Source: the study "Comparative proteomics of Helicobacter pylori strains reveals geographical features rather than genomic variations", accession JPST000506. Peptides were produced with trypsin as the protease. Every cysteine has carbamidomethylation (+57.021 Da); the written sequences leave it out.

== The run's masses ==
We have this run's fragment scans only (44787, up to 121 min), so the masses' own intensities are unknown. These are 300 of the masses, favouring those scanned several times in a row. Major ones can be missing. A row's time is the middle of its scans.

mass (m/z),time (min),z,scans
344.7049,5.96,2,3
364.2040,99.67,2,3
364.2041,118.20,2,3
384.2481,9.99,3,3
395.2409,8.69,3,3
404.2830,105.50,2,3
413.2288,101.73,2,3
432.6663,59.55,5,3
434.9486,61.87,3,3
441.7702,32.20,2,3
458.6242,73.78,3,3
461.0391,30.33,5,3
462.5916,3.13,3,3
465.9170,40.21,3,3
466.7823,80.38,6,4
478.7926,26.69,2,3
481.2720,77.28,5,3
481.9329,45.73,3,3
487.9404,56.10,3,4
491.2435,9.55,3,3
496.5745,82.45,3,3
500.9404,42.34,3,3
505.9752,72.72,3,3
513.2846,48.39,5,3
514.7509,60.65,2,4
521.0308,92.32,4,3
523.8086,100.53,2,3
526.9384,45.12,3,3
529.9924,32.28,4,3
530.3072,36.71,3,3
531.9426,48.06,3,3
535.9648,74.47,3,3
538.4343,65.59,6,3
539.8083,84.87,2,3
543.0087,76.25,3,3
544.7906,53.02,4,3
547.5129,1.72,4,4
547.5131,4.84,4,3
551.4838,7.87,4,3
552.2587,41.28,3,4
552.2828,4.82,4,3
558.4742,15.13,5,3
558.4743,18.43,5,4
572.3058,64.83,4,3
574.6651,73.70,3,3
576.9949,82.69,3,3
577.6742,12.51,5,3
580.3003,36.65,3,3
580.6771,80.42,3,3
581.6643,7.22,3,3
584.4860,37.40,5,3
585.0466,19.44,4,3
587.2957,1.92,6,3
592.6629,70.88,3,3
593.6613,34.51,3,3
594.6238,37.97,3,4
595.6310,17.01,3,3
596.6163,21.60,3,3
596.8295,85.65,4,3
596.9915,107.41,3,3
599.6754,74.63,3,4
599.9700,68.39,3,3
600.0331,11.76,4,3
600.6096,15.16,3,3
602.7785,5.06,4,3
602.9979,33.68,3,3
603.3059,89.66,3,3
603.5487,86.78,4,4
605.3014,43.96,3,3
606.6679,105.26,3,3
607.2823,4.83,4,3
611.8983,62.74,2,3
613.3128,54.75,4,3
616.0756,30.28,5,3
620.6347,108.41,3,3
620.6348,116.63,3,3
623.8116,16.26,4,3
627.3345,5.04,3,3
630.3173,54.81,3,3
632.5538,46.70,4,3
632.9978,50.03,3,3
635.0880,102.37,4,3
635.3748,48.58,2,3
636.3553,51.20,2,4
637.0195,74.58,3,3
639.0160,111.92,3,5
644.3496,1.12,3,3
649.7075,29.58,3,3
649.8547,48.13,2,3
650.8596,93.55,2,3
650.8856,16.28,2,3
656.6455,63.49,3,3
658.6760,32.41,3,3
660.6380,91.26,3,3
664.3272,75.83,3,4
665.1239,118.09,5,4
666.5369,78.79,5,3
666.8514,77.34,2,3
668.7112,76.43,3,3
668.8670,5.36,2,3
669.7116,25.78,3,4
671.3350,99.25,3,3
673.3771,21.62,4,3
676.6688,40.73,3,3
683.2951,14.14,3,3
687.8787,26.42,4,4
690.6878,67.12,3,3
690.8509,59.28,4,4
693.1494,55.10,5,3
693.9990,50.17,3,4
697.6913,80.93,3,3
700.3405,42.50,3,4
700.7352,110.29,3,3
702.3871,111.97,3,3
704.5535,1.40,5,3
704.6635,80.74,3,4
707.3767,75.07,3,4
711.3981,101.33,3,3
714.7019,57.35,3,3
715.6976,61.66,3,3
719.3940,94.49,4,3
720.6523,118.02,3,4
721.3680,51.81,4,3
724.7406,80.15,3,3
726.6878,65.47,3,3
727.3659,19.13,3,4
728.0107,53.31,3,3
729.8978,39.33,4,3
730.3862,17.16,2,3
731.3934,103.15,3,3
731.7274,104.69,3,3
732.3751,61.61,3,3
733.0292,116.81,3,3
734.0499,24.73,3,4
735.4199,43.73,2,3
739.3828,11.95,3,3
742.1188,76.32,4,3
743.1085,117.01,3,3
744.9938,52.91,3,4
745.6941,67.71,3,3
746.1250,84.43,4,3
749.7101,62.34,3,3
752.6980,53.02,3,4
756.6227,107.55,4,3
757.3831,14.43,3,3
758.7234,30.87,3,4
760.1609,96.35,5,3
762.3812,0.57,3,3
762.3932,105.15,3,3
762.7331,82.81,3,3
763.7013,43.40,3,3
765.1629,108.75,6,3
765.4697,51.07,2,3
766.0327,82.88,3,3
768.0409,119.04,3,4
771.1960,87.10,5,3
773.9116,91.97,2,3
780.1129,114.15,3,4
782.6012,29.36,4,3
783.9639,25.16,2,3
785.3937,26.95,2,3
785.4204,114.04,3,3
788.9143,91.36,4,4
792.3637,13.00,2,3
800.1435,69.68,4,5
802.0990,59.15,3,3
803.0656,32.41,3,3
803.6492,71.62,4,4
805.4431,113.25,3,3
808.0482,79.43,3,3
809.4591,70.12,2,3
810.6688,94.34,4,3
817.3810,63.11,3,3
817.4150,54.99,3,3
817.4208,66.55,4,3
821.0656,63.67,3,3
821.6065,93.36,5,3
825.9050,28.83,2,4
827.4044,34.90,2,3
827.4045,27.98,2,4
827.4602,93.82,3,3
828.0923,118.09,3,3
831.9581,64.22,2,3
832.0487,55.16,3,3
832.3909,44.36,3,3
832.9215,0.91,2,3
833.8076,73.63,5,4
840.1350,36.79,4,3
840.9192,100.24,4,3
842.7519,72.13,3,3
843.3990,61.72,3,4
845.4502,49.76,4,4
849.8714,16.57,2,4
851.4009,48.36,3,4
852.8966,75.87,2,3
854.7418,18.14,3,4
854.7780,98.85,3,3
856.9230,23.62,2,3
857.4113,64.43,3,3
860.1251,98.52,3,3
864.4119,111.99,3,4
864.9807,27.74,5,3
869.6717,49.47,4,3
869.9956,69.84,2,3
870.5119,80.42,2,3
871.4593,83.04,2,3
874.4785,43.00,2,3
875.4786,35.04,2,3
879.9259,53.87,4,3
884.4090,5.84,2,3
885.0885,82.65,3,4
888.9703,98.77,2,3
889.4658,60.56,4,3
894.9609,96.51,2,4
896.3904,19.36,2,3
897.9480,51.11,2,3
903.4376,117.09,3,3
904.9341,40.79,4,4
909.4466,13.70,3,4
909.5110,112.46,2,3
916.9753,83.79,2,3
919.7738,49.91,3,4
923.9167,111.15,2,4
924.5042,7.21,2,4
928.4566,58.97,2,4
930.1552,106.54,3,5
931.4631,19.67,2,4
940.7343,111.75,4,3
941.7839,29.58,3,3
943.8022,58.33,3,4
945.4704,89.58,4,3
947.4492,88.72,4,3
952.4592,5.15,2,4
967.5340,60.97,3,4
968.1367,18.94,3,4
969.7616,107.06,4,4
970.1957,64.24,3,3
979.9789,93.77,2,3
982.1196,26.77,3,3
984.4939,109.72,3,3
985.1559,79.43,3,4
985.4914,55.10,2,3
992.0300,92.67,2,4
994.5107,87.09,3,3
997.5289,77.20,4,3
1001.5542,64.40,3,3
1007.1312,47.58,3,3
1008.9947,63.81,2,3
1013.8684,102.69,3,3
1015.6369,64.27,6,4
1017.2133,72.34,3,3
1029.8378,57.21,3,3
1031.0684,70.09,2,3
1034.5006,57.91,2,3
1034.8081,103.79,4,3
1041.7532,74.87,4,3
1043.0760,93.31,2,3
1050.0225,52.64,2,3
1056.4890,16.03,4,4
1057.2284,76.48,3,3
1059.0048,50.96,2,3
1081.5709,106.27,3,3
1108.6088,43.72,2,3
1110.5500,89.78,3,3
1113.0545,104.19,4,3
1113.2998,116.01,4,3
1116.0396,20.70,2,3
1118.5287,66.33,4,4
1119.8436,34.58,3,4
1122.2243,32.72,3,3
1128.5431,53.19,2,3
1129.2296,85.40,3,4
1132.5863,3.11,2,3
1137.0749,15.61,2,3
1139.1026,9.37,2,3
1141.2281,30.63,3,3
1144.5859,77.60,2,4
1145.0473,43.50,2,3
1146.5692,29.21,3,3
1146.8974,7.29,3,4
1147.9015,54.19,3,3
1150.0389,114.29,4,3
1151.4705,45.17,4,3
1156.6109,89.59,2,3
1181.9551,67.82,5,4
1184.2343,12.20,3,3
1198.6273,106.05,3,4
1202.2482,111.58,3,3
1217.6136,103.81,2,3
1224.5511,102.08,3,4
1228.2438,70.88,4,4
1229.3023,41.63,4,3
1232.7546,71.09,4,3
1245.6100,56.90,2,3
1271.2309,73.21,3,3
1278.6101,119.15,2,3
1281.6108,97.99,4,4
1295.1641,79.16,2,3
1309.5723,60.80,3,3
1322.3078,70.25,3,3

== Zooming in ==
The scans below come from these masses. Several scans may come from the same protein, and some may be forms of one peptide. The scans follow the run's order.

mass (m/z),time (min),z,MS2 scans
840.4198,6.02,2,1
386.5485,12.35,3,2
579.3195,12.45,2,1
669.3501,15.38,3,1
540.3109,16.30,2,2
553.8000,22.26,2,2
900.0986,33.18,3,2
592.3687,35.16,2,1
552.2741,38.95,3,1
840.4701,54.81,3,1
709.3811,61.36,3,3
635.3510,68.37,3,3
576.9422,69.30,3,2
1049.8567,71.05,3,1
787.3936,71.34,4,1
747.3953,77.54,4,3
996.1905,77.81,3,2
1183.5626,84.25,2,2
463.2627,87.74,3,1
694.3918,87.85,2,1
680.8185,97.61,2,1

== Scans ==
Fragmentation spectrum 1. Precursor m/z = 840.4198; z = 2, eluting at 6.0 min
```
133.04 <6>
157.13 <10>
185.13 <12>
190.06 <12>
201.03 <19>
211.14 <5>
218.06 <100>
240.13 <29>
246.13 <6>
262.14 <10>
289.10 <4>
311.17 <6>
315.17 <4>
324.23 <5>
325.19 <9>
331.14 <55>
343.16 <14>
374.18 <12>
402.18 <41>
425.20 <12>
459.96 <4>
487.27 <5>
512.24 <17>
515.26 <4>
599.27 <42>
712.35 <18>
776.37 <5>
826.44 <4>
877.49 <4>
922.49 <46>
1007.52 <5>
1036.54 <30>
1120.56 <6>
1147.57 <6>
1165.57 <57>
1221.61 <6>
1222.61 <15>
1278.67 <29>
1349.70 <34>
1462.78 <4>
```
Top hit: GCIAIENPILSSYDK, probability 0.50 or GCIAIENPLLSSYDK, probability 0.50
The sequence fits with Ile and with Leu.
Ion assignments for the leading candidate: 133.04: Imm-C(cam); 157.13: IA-CO internal; 185.13: IA internal; 190.06: a2; 211.14: PI internal; 218.06: b2; 262.14: y2; 324.23: PIL internal; 325.19: NPI internal; 331.14: b3; 374.18: a4; 402.18: b4; 425.20: y3; 487.27: a5; 512.24: y4; 515.26: b5; 599.27: y5; 712.35: y6; 922.49: y8; 1036.54: y9; 1147.57: y10-H2O; 1165.57: y10; 1278.67: y11; 1349.70: y12; 1462.78: y13

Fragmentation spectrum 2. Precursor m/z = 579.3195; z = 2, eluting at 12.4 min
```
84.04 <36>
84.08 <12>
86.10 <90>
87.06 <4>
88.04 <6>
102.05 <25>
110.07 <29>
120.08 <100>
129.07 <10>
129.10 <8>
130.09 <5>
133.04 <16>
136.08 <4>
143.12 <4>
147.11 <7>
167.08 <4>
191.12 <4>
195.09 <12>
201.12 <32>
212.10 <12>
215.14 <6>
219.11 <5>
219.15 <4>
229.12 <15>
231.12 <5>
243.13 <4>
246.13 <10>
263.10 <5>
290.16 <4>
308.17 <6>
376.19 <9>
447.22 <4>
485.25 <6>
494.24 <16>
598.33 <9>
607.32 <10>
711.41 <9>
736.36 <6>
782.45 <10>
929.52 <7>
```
Top hit: DLFALINSHK, probability 0.99
Ion assignments: 84.08: Imm-K-NH3; 86.10: Imm-L/I; 87.06: Imm-N; 88.04: a1; 110.07: Imm-H; 120.08: Imm-F; 129.10: y1-H2O; 130.09: y1-NH3; 147.11: y1; 191.12: FA-CO internal; 201.12: a2; 219.11: FA internal; 229.12: b2; 376.19: b3; 447.22: b4; 485.25: y4; 598.33: y5; 711.41: y6; 782.45: y7; 929.52: y8

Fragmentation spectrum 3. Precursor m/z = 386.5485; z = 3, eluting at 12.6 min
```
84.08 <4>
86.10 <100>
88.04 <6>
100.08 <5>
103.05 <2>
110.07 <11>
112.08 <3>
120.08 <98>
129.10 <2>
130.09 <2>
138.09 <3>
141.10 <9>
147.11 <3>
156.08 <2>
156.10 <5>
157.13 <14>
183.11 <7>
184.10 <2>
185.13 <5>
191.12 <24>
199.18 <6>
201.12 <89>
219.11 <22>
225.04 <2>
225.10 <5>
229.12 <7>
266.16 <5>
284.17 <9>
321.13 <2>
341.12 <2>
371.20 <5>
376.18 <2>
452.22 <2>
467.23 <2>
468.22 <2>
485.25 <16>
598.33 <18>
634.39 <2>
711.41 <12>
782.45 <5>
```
The same neutral mass as scan 2, at another charge and at about the same time. Shared peaks include that scan's b2, b3, y1, y4, y5, y6 and y7.
Top hit: DLFALINSHK, probability 0.99
Ion assignments: 84.08: Imm-K-NH3; 86.10: Imm-L/I; 88.04: a1; 110.07: Imm-H; 120.08: Imm-F; 129.10: y1-H2O; 130.09: y1-NH3; 147.11: y1; 157.13: AL-CO internal; 185.13: AL internal; 191.12: FA-CO internal; 201.12: a2; 219.11: FA internal; 225.10: SH internal; 229.12: b2; 266.16: y2-H2O; 284.17: y2; 371.20: y3; 376.18: b3; 452.22: INSH internal; 467.23: y4-H2O; 468.22: y4-NH3; 485.25: y4; 598.33: y5; 711.41: y6; 782.45: y7

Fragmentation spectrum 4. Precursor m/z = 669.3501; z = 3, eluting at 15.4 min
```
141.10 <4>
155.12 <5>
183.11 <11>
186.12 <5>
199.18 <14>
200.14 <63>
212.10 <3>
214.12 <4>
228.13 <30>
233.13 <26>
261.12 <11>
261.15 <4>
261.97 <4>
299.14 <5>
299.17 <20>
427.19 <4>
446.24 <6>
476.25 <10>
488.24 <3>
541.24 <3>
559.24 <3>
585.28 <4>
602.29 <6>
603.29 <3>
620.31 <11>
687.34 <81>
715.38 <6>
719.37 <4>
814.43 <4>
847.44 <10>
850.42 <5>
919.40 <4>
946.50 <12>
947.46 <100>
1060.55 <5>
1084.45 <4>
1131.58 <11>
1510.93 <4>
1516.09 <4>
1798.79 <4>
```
Top hit: NIAFSSINVIPYPNSQNK, probability 0.99
Ion assignments: 186.12: NV-CO internal; 200.14: a2; 212.10: PN internal; 214.12: NV internal; 228.13: b2; 233.13: PY-CO internal; 261.12: PY internal; 261.15: y2; 299.14: PNS internal; 299.17: b3; 427.19: PNSQ internal; 446.24: b4; 476.25: y4; 602.29: b6-H2O; 603.29: b6-NH3; 620.31: b6; 687.34: y6; 715.38: b7-H2O; 847.44: b8; 850.42: y7; 946.50: b9; 947.46: y8; 1060.55: y9

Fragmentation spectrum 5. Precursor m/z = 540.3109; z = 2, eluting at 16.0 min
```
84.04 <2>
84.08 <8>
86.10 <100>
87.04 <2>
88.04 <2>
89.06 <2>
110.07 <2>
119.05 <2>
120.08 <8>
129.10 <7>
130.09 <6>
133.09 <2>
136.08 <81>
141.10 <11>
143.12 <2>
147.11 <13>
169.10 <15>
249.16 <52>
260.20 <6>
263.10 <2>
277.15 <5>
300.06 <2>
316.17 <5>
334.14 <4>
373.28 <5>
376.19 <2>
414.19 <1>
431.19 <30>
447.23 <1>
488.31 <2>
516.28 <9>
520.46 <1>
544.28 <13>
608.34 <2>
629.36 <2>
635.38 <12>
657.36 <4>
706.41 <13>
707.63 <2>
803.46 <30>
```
Top hit: IYPAFDILK, probability 0.99
Ion assignments: 84.08: Imm-K-NH3; 86.10: Imm-L/I; 88.04: Imm-D; 120.08: Imm-F; 129.10: y1-H2O; 130.09: y1-NH3; 136.08: Imm-Y; 141.10: PA-CO internal; 147.11: y1; 169.10: PA internal; 249.16: a2; 260.20: y2; 263.10: FD internal; 277.15: b2; 316.17: PAF internal; 334.14: AFD internal; 373.28: y3; 376.19: FDI internal; 431.19: PAFD internal; 488.31: y4; 544.28: PAFDI internal; 635.38: y5; 657.36: PAFDIL internal; 706.41: y6; 803.46: y7

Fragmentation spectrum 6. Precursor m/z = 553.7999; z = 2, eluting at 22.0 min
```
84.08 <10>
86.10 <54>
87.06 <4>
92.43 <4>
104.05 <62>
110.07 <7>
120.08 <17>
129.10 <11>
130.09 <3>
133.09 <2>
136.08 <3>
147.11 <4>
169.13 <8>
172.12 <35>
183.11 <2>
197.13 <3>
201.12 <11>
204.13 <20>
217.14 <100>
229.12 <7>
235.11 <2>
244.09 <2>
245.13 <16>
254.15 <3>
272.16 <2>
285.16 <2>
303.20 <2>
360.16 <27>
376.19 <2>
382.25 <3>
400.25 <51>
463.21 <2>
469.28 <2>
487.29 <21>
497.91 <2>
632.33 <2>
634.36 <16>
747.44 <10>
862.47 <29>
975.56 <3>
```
Top hit: MLDLFSPVGK, probability 0.99
Ion assignments: 84.08: Imm-K-NH3; 86.10: Imm-L/I; 104.05: Imm-M; 120.08: Imm-F; 129.10: y1-H2O; 130.09: y1-NH3; 147.11: y1; 169.13: PV-CO internal; 197.13: PV internal; 201.12: LD-CO internal; 204.13: y2; 217.14: a2; 229.12: LD internal; 235.11: FS internal; 245.13: b2; 254.15: PVG internal; 303.20: y3; 360.16: b3; 376.19: DLF internal; 382.25: y4-H2O; 400.25: y4; 469.28: y5-H2O; 487.29: y5; 634.36: y6; 747.44: y7; 862.47: y8; 975.56: y9

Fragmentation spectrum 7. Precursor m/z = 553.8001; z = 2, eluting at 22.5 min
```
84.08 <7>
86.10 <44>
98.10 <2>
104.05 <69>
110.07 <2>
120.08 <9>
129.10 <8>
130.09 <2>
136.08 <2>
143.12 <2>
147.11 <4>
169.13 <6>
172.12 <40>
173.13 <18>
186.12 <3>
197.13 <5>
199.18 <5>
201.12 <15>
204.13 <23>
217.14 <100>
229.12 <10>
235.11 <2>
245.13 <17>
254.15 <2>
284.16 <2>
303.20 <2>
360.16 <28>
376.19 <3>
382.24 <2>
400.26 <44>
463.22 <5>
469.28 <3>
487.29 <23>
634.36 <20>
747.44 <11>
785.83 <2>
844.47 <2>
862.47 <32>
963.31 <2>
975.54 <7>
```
The same precursor as scan 6. Shared peaks include that scan's y2, y3, y4, y5, y6, y7, y8 and y9.
Top hit: MLDLFSPVGK, probability 0.99
Ion assignments: 84.08: Imm-K-NH3; 86.10: Imm-L/I; 104.05: Imm-M; 120.08: Imm-F; 129.10: y1-H2O; 130.09: y1-NH3; 147.11: y1; 169.13: PV-CO internal; 186.12: y2-H2O; 197.13: PV internal; 201.12: LD-CO internal; 204.13: y2; 217.14: a2; 229.12: LD internal; 235.11: FS internal; 245.13: b2; 254.15: PVG internal; 284.16: SPV internal; 303.20: y3; 360.16: b3; 376.19: DLF internal; 382.24: y4-H2O; 400.26: y4; 463.22: DLFS internal; 469.28: y5-H2O; 487.29: y5; 634.36: y6; 747.44: y7; 862.47: y8; 975.54: y9

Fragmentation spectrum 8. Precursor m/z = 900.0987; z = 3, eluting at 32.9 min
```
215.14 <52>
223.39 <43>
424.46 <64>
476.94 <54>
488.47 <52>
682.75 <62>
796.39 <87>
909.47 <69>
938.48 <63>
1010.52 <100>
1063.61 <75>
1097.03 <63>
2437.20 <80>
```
Top hit: ELGVACVDIGGETCNLTIYSGNSIR, probability 0.60
Ion assignments: 215.14: a2; 796.39: y7; 909.47: y8; 1010.52: y9

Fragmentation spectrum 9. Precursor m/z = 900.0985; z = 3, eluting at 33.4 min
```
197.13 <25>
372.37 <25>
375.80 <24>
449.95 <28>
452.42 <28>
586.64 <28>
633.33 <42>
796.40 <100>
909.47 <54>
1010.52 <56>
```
Top hit: ELGVACVDIGGETCNLTIYSGNSIR, probability 0.60
Ion assignments: 633.33: y6; 796.40: y7; 909.47: y8; 1010.52: y9

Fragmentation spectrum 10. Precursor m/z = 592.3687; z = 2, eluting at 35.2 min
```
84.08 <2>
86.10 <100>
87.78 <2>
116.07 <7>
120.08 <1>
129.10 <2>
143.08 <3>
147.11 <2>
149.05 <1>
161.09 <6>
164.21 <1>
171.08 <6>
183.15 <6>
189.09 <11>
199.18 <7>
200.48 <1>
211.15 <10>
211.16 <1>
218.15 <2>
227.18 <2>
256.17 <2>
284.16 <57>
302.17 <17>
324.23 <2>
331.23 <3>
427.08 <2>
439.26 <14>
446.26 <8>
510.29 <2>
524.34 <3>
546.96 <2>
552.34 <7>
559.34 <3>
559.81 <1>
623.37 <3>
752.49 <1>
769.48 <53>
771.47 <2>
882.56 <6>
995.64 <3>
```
Top hit: STIIPLIDLAK, probability 0.99
Ion assignments: 84.08: Imm-K-NH3; 86.10: Imm-L/I; 129.10: y1-H2O; 147.11: y1; 161.09: a2; 171.08: b2-H2O; 183.15: IP-CO internal; 189.09: b2; 199.18: II-CO internal; 211.15: IP internal; 218.15: y2; 227.18: II internal; 284.16: b3-H2O; 302.17: b3; 324.23: IIP internal; 331.23: y3; 439.26: PLID internal; 446.26: y4; 552.34: PLIDL internal; 559.34: y5; 623.37: PLIDLA internal; 769.48: y7; 882.56: y8; 995.64: y9

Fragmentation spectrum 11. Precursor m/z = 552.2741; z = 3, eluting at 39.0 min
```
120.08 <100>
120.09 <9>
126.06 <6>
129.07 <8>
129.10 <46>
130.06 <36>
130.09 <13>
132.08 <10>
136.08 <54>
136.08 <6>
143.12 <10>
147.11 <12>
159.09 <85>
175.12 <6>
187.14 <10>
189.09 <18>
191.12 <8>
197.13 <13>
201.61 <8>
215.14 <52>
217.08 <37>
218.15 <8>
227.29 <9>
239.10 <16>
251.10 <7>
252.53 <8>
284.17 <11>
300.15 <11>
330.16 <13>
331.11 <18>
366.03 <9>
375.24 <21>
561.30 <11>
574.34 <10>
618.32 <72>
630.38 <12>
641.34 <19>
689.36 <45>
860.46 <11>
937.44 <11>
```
Top hit: SELYSSLWAGADSLR, probability 0.99
Ion assignments: 129.07: AG internal; 136.08: Imm-Y; 159.09: Imm-W; 175.12: y1; 189.09: a2; 217.08: b2; 251.10: YS internal; 330.16: b3; 375.24: y3; 561.30: y5; 618.32: y6; 689.36: y7

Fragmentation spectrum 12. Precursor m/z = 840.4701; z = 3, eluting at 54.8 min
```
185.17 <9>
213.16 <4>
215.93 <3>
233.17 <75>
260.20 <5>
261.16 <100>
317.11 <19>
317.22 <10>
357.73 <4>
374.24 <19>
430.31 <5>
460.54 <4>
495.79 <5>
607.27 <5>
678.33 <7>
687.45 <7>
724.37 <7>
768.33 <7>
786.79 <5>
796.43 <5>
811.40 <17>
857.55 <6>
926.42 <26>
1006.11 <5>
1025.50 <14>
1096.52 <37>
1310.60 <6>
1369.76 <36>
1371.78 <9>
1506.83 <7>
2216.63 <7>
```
Top hit: IFIVNAQNLHPNDSVAVGSLIGLK, probability 0.90
Ion assignments: 185.17: IV-CO internal; 213.16: IV internal; 233.17: a2; 260.20: y2; 261.16: b2; 317.11: NDS internal; 317.22: y3; 374.24: b3; 430.31: y4; 687.45: y7; 857.55: y9; 1369.76: y14; 1506.83: y15

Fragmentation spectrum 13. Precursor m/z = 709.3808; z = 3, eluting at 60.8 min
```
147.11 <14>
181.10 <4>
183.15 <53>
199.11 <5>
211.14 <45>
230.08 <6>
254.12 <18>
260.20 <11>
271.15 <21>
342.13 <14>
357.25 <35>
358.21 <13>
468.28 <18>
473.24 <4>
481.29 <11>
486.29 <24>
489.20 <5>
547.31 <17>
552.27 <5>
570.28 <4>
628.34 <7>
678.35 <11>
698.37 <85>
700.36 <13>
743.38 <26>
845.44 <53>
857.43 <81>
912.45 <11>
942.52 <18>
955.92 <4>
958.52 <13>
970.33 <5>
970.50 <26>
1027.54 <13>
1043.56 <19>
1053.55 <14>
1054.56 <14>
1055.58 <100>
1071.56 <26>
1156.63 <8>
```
Top hit: NRPLFDNLTPLFPDEPIK, probability 0.99
Ion assignments: 147.11: y1; 181.10: TP-H2O internal; 183.15: PL-CO internal; 199.11: TP internal; 211.14: PL internal; 230.08: DN internal; 254.12: b2-NH3; 260.20: y2; 271.15: b2; 342.13: PDE internal; 357.25: y3; 358.21: PLF internal; 468.28: y4-H2O; 481.29: b4; 486.29: y4; 489.20: FPDE internal; 552.27: PDEPI internal; 698.37: y6; 700.36: PLFDNL internal; 743.38: b6; 845.44: y7; 857.43: b7; 942.52: a8; 958.52: y8; 970.50: b8; 1043.56: a9; 1053.55: b9-H2O; 1054.56: b9-H2O isotope; 1055.58: y9; 1071.56: b9; 1156.63: y10

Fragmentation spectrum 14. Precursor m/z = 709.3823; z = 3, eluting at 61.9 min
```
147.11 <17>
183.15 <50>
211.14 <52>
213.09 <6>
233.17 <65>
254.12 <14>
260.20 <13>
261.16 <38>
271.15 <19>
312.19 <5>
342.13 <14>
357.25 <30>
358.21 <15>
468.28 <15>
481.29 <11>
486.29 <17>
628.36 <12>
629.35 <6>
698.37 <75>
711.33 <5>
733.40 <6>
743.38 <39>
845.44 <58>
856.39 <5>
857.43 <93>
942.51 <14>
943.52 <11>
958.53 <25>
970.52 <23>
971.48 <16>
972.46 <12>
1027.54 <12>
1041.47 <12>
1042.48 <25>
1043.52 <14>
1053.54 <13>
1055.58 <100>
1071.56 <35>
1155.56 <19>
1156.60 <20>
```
The same precursor as scan 13. Shared peaks include that scan's b9, y1, y2, y3, y4, y6, y7 and y9.
Top hit: NRPLFDNLTPLFPDEPIK, probability 0.99
Ion assignments: 147.11: y1; 183.15: PL-CO internal; 211.14: PL internal; 213.09: PD internal; 233.17: LF-CO internal; 254.12: b2-NH3; 260.20: y2; 261.16: LF internal; 271.15: b2; 312.19: LTP internal; 342.13: PDE internal; 357.25: y3; 358.21: PLF internal; 468.28: y4-H2O; 481.29: b4; 486.29: y4; 628.36: b5; 698.37: y6; 743.38: b6; 845.44: y7; 857.43: b7; 970.52: b8; 1053.54: b9-H2O; 1055.58: y9; 1071.56: b9

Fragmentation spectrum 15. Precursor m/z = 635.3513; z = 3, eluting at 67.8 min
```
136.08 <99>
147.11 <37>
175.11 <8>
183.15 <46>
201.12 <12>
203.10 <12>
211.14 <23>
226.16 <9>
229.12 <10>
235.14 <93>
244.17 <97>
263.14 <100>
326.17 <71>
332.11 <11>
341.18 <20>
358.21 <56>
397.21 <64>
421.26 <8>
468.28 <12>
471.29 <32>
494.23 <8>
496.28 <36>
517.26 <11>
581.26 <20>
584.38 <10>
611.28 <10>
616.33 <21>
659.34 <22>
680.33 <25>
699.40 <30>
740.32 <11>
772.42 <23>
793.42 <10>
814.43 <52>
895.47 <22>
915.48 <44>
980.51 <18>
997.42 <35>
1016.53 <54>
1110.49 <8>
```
Top hit: not identified

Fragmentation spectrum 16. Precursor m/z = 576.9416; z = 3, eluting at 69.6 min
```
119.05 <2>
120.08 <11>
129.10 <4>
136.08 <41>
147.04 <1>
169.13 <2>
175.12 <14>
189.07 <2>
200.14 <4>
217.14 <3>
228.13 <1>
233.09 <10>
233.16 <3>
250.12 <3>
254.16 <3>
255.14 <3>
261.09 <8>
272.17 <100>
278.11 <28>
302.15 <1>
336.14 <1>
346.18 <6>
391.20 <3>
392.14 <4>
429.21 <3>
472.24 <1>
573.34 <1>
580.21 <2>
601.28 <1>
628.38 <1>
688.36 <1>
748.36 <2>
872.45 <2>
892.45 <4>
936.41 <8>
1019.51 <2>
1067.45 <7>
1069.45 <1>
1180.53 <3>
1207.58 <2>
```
Top hit: YNIMGMFEDLKDPR, probability 0.99
Ion assignments: 120.08: Imm-F; 136.08: Imm-Y; 175.12: y1; 189.07: MG internal; 200.14: NI-CO internal; 228.13: NI internal; 250.12: a2; 254.16: y2-H2O; 255.14: y2-NH3; 261.09: b2-NH3; 272.17: y2; 278.11: b2; 302.15: IMG internal; 336.14: GMF internal; 391.20: b3; 392.14: FED internal; 472.24: DLKD internal; 628.38: y5; 872.45: y7; 1019.51: y8; 1207.58: y10

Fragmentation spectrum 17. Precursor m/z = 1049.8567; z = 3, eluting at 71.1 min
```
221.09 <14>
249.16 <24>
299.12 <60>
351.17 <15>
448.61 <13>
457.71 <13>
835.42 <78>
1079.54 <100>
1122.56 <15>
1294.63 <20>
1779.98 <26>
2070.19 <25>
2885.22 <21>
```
Top hit: YLPIGSHHLSTDLSSMLNTPFPYAEEVK at M+1, probability 0.60
Ion assignments: 249.16: a2; 835.42: y7; 1079.54: y9; 1294.63: y11

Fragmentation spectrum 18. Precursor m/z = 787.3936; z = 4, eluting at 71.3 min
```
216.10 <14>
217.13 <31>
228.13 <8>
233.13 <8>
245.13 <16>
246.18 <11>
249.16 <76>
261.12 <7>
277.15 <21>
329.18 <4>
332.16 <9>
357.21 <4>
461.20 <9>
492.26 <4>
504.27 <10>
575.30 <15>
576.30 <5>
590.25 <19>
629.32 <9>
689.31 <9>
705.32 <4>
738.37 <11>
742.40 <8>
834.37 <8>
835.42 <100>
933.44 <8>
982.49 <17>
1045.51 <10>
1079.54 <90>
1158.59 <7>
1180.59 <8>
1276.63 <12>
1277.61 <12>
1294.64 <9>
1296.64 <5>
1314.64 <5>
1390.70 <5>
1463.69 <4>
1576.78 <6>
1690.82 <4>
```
Top hit: YLPIGSHHLSTDLSSMLNTPFPYAEEVK, probability 0.90
Ion assignments: 216.10: NT internal; 217.13: PF-CO internal; 228.13: LN internal; 233.13: PY-CO internal; 245.13: PF internal; 246.18: y2; 249.16: a2; 261.12: PY internal; 277.15: b2; 329.18: LNT internal; 332.16: PYA internal; 357.21: y3-H2O; 461.20: PYAE internal; 492.26: PIGSH internal; 504.27: y4; 575.30: y5; 590.25: PYAEE internal; 629.32: PIGSHH internal; 689.31: PYAEEV internal; 705.32: PFPYAE internal; 738.37: y6; 835.42: y7; 982.49: y8; 1079.54: y9; 1180.59: y10; 1276.63: y11-H2O; 1277.61: y11-NH3; 1294.64: y11; 1390.70: y12-NH3

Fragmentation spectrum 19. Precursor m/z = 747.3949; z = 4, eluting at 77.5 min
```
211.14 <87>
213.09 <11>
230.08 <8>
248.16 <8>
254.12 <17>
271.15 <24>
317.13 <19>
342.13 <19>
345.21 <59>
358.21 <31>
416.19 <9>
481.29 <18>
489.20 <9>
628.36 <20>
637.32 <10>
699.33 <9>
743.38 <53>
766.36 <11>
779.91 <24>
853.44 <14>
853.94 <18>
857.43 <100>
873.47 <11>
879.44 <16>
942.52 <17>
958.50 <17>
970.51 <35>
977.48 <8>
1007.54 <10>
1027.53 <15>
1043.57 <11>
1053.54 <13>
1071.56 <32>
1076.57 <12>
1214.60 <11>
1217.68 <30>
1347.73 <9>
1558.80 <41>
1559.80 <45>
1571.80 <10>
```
Against scan 14, the neutral mass is about 860.43 Da heavier. Shared peaks include scan 14's b2, b4, b5, b6, b7, b8 and b9. Moved by the same mass: that scan's y1 to 1007.54 (y8 here), y3 to 1217.68 (y10 here), y6 to 1558.80 (y13 here).
Top hit: NRPLFDNLTPLFPDEPIKLEYEPTK, probability 0.99
Ion assignments: 211.14: PL internal; 213.09: PD internal; 230.08: DN internal; 248.16: y2; 254.12: b2-NH3; 271.15: b2; 342.13: PDE internal; 345.21: y3; 358.21: PLF internal; 481.29: b4; 489.20: FPDE internal; 628.36: b5; 637.32: y5; 699.33: PLFPDE internal; 743.38: b6; 766.36: y6; 779.91: y13^2; 853.44: y14^2; 853.94: y14^2 isotope; 857.43: b7; 879.44: y7; 942.52: a8; 958.50: y16^2; 970.51: b8; 1007.54: y8; 1043.57: a9; 1053.54: b9-H2O; 1071.56: b9; 1217.68: y10; 1558.80: y13; 1559.80: y13 isotope

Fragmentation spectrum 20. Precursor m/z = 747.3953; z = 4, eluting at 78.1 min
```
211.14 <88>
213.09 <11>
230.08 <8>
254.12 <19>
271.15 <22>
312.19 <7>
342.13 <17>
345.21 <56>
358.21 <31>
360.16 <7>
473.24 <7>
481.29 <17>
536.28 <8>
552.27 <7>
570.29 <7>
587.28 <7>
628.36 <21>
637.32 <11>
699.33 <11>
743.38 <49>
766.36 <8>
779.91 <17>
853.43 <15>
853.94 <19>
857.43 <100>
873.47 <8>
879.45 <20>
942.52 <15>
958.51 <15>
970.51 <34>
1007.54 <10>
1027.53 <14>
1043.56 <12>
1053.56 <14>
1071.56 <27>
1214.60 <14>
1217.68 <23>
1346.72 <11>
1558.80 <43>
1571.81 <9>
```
Same precursor as scan 19. Recurring here: that scan's y6, y7, y8, y10, y13, y13^2, y14^2 and y16^2.
Top hit: NRPLFDNLTPLFPDEPIKLEYEPTK, probability 0.99
Ion assignments: 211.14: PL internal; 213.09: PD internal; 230.08: DN internal; 254.12: b2-NH3; 271.15: b2; 312.19: LTP internal; 342.13: PDE internal; 345.21: y3; 358.21: PLF internal; 360.16: FPD internal; 473.24: PLFD internal; 481.29: b4; 536.28: b9^2; 552.27: PDEPI internal; 570.29: PLFPD internal; 587.28: PLFDN internal; 628.36: b5; 637.32: y5; 699.33: PLFPDE internal; 743.38: b6; 766.36: y6; 779.91: y13^2; 853.43: y14^2; 853.94: y14^2 isotope; 857.43: b7; 879.45: y7; 942.52: a8; 958.51: y16^2; 970.51: b8; 1007.54: y8; 1043.56: a9; 1053.56: b9-H2O; 1071.56: b9; 1217.68: y10; 1346.72: y11; 1558.80: y13

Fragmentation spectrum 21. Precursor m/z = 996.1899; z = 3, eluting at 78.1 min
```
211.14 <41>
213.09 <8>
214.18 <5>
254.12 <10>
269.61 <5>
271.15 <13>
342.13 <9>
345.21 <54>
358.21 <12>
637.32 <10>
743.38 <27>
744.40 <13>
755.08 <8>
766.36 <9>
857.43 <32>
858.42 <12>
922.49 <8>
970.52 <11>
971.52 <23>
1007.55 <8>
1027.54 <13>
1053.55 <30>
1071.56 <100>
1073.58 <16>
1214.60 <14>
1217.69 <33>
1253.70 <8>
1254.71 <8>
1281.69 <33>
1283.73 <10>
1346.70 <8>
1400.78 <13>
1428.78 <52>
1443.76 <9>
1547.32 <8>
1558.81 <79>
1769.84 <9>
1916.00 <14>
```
Same neutral mass as scan 19, at another charge. The peaks in common include scan 19's b8, b9, y3, y5, y6, y8, y10 and y13.
Top hit: NRPLFDNLTPLFPDEPIKLEYEPTK, probability 0.99
Ion assignments: 211.14: PL internal; 213.09: PD internal; 254.12: b2-NH3; 271.15: b2; 342.13: PDE internal; 345.21: y3; 358.21: PLF internal; 637.32: y5; 743.38: b6; 766.36: y6; 857.43: b7; 970.52: b8; 1007.55: y8; 1053.55: b9-H2O; 1071.56: b9; 1217.69: y10; 1253.70: a11; 1281.69: b11; 1346.70: y11; 1428.78: b12; 1443.76: y12-H2O; 1558.81: y13; 1916.00: y16

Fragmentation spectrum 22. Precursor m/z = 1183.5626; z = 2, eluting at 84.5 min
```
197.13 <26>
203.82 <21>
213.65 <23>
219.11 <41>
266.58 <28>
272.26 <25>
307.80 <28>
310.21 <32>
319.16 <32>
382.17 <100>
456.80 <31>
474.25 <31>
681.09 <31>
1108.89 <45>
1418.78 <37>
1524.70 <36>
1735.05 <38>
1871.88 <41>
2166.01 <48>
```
Top hit: FAYIPVIFNSSICDNYSAER, probability 0.60
Ion assignments: 219.11: b2; 310.21: IPV internal; 382.17: b3; 1871.88: y16

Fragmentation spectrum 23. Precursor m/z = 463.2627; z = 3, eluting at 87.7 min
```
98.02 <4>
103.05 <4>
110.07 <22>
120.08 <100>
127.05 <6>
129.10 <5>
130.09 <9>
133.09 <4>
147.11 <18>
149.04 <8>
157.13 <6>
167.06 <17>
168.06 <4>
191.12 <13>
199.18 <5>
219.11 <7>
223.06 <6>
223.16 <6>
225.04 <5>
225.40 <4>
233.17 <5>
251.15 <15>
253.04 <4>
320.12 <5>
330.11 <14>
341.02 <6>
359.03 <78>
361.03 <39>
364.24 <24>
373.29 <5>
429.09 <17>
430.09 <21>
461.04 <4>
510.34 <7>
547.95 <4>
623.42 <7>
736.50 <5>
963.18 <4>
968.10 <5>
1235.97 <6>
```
Top hit: NGDFAFLLHIIK, probability 0.90
Ion assignments: 110.07: Imm-H; 120.08: Imm-F; 129.10: y1-H2O; 130.09: y1-NH3; 147.11: y1; 320.12: GDF internal; 364.24: LLH internal; 373.29: y3; 510.34: y4; 623.42: y5; 736.50: y6

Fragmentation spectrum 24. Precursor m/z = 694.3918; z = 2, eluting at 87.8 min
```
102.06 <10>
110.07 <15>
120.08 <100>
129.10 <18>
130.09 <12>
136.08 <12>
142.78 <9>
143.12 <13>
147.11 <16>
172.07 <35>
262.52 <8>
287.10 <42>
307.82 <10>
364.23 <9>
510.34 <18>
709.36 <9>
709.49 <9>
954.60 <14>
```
Top hit: NGDFAFLLHIIK, probability 0.90
Ion assignments: 110.07: Imm-H; 120.08: Imm-F; 129.10: y1-H2O; 130.09: y1-NH3; 147.11: y1; 172.07: b2; 287.10: b3; 364.23: LLH internal; 510.34: y4

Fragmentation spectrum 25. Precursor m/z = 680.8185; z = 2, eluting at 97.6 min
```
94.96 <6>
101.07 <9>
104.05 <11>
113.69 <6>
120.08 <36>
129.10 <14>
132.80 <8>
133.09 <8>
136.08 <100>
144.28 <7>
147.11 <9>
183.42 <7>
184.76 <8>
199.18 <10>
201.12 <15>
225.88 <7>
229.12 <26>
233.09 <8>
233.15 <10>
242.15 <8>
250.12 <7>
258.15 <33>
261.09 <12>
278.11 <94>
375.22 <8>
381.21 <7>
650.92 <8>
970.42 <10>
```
Top hit: YNIMGMFEDLK, probability 0.70
Ion assignments: 104.05: Imm-M; 120.08: Imm-F; 129.10: y1-H2O; 136.08: Imm-Y; 147.11: y1; 201.12: DL-CO internal; 229.12: DL internal; 250.12: a2; 261.09: b2-NH3; 278.11: b2; 375.22: y3; 970.42: y8

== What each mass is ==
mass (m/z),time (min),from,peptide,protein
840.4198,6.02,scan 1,GCIAIENPILSSYDK (I or L uncertain),Flagellin deglycosylation protein (A0AAE7AQX0)
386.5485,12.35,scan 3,DLFALINSHK,site-specific DNA-methyltransferase (adenine-specific) (A0AAW8XDU5)
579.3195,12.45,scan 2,DLFALINSHK,site-specific DNA-methyltransferase (adenine-specific) (A0AAW8XDU5)
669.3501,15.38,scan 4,NIAFSSINVIPYPNSQNK,Flagellin deglycosylation protein (A0AAE7AQX0)
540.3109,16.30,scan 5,IYPAFDILK,rho
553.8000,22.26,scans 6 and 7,MLDLFSPVGK,rho
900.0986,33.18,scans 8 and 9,ELGVACVDIGGETCNLTIYSGNSIR (uncertain),"ftsA, if the peptide is right"
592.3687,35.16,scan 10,STIIPLIDLAK,a variant or close relative of cheV3
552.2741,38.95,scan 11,SELYSSLWAGADSLR,site-specific DNA-methyltransferase (adenine-specific) (A0AAW8XDU5)
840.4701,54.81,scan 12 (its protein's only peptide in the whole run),IFIVNAQNLHPNDSVAVGSLIGLK,Cobalt-zinc-cadmium resistance protein (A0A377RRZ7) (rests on one peptide)
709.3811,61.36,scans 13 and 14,NRPLFDNLTPLFPDEPIK,a variant or close relative of rho
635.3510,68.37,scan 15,no label,-
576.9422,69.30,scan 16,YNIMGMFEDLKDPR,ftsA
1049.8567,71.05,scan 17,YLPIGSHHLSTDLSSMLNTPFPYAEEVK at M+1 (uncertain),"ftsA, if the peptide is right"
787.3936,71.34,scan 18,YLPIGSHHLSTDLSSMLNTPFPYAEEVK,ftsA
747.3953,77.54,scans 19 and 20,NRPLFDNLTPLFPDEPIKLEYEPTK,a variant or close relative of rho
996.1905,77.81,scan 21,NRPLFDNLTPLFPDEPIKLEYEPTK,a variant or close relative of rho
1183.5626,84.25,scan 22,FAYIPVIFNSSICDNYSAER (uncertain),"cheV3, if the peptide is right"
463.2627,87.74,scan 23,NGDFAFLLHIIK,site-specific DNA-methyltransferase (adenine-specific) (A0AAW8XDU5)
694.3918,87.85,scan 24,NGDFAFLLHIIK,site-specific DNA-methyltransferase (adenine-specific) (A0AAW8XDU5)
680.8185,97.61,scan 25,YNIMGMFEDLK (uncertain),"ftsA, if the peptide is right"

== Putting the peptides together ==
- Scans 1 and 4: 2 peptides of Flagellin deglycosylation protein (HK440_04875, A0AAE7AQX0). These scans cover residues 175-189 and 269-286 of its 330 residues.
- Scans 2, 3, 11, 23 and 24: 3 peptides of site-specific DNA-methyltransferase (adenine-specific) (RGC53_01595, A0AAW8XDU5). These scans cover residues 6-20, 309-320 and 460-469 of its 821 residues.
- Scans 5, 6, 7, 13, 14, 19, 20 and 21: 4 peptides of Transcription termination factor Rho (rho, P56466) or of its close relatives.
- Scans 16 and 18: 2 peptides of Cell division protein FtsA (ftsA, A0AAE7TR08). These scans cover residues 256-283 and 388-401 of its 498 residues. Scans 8, 9, 17 and 25 may belong here too.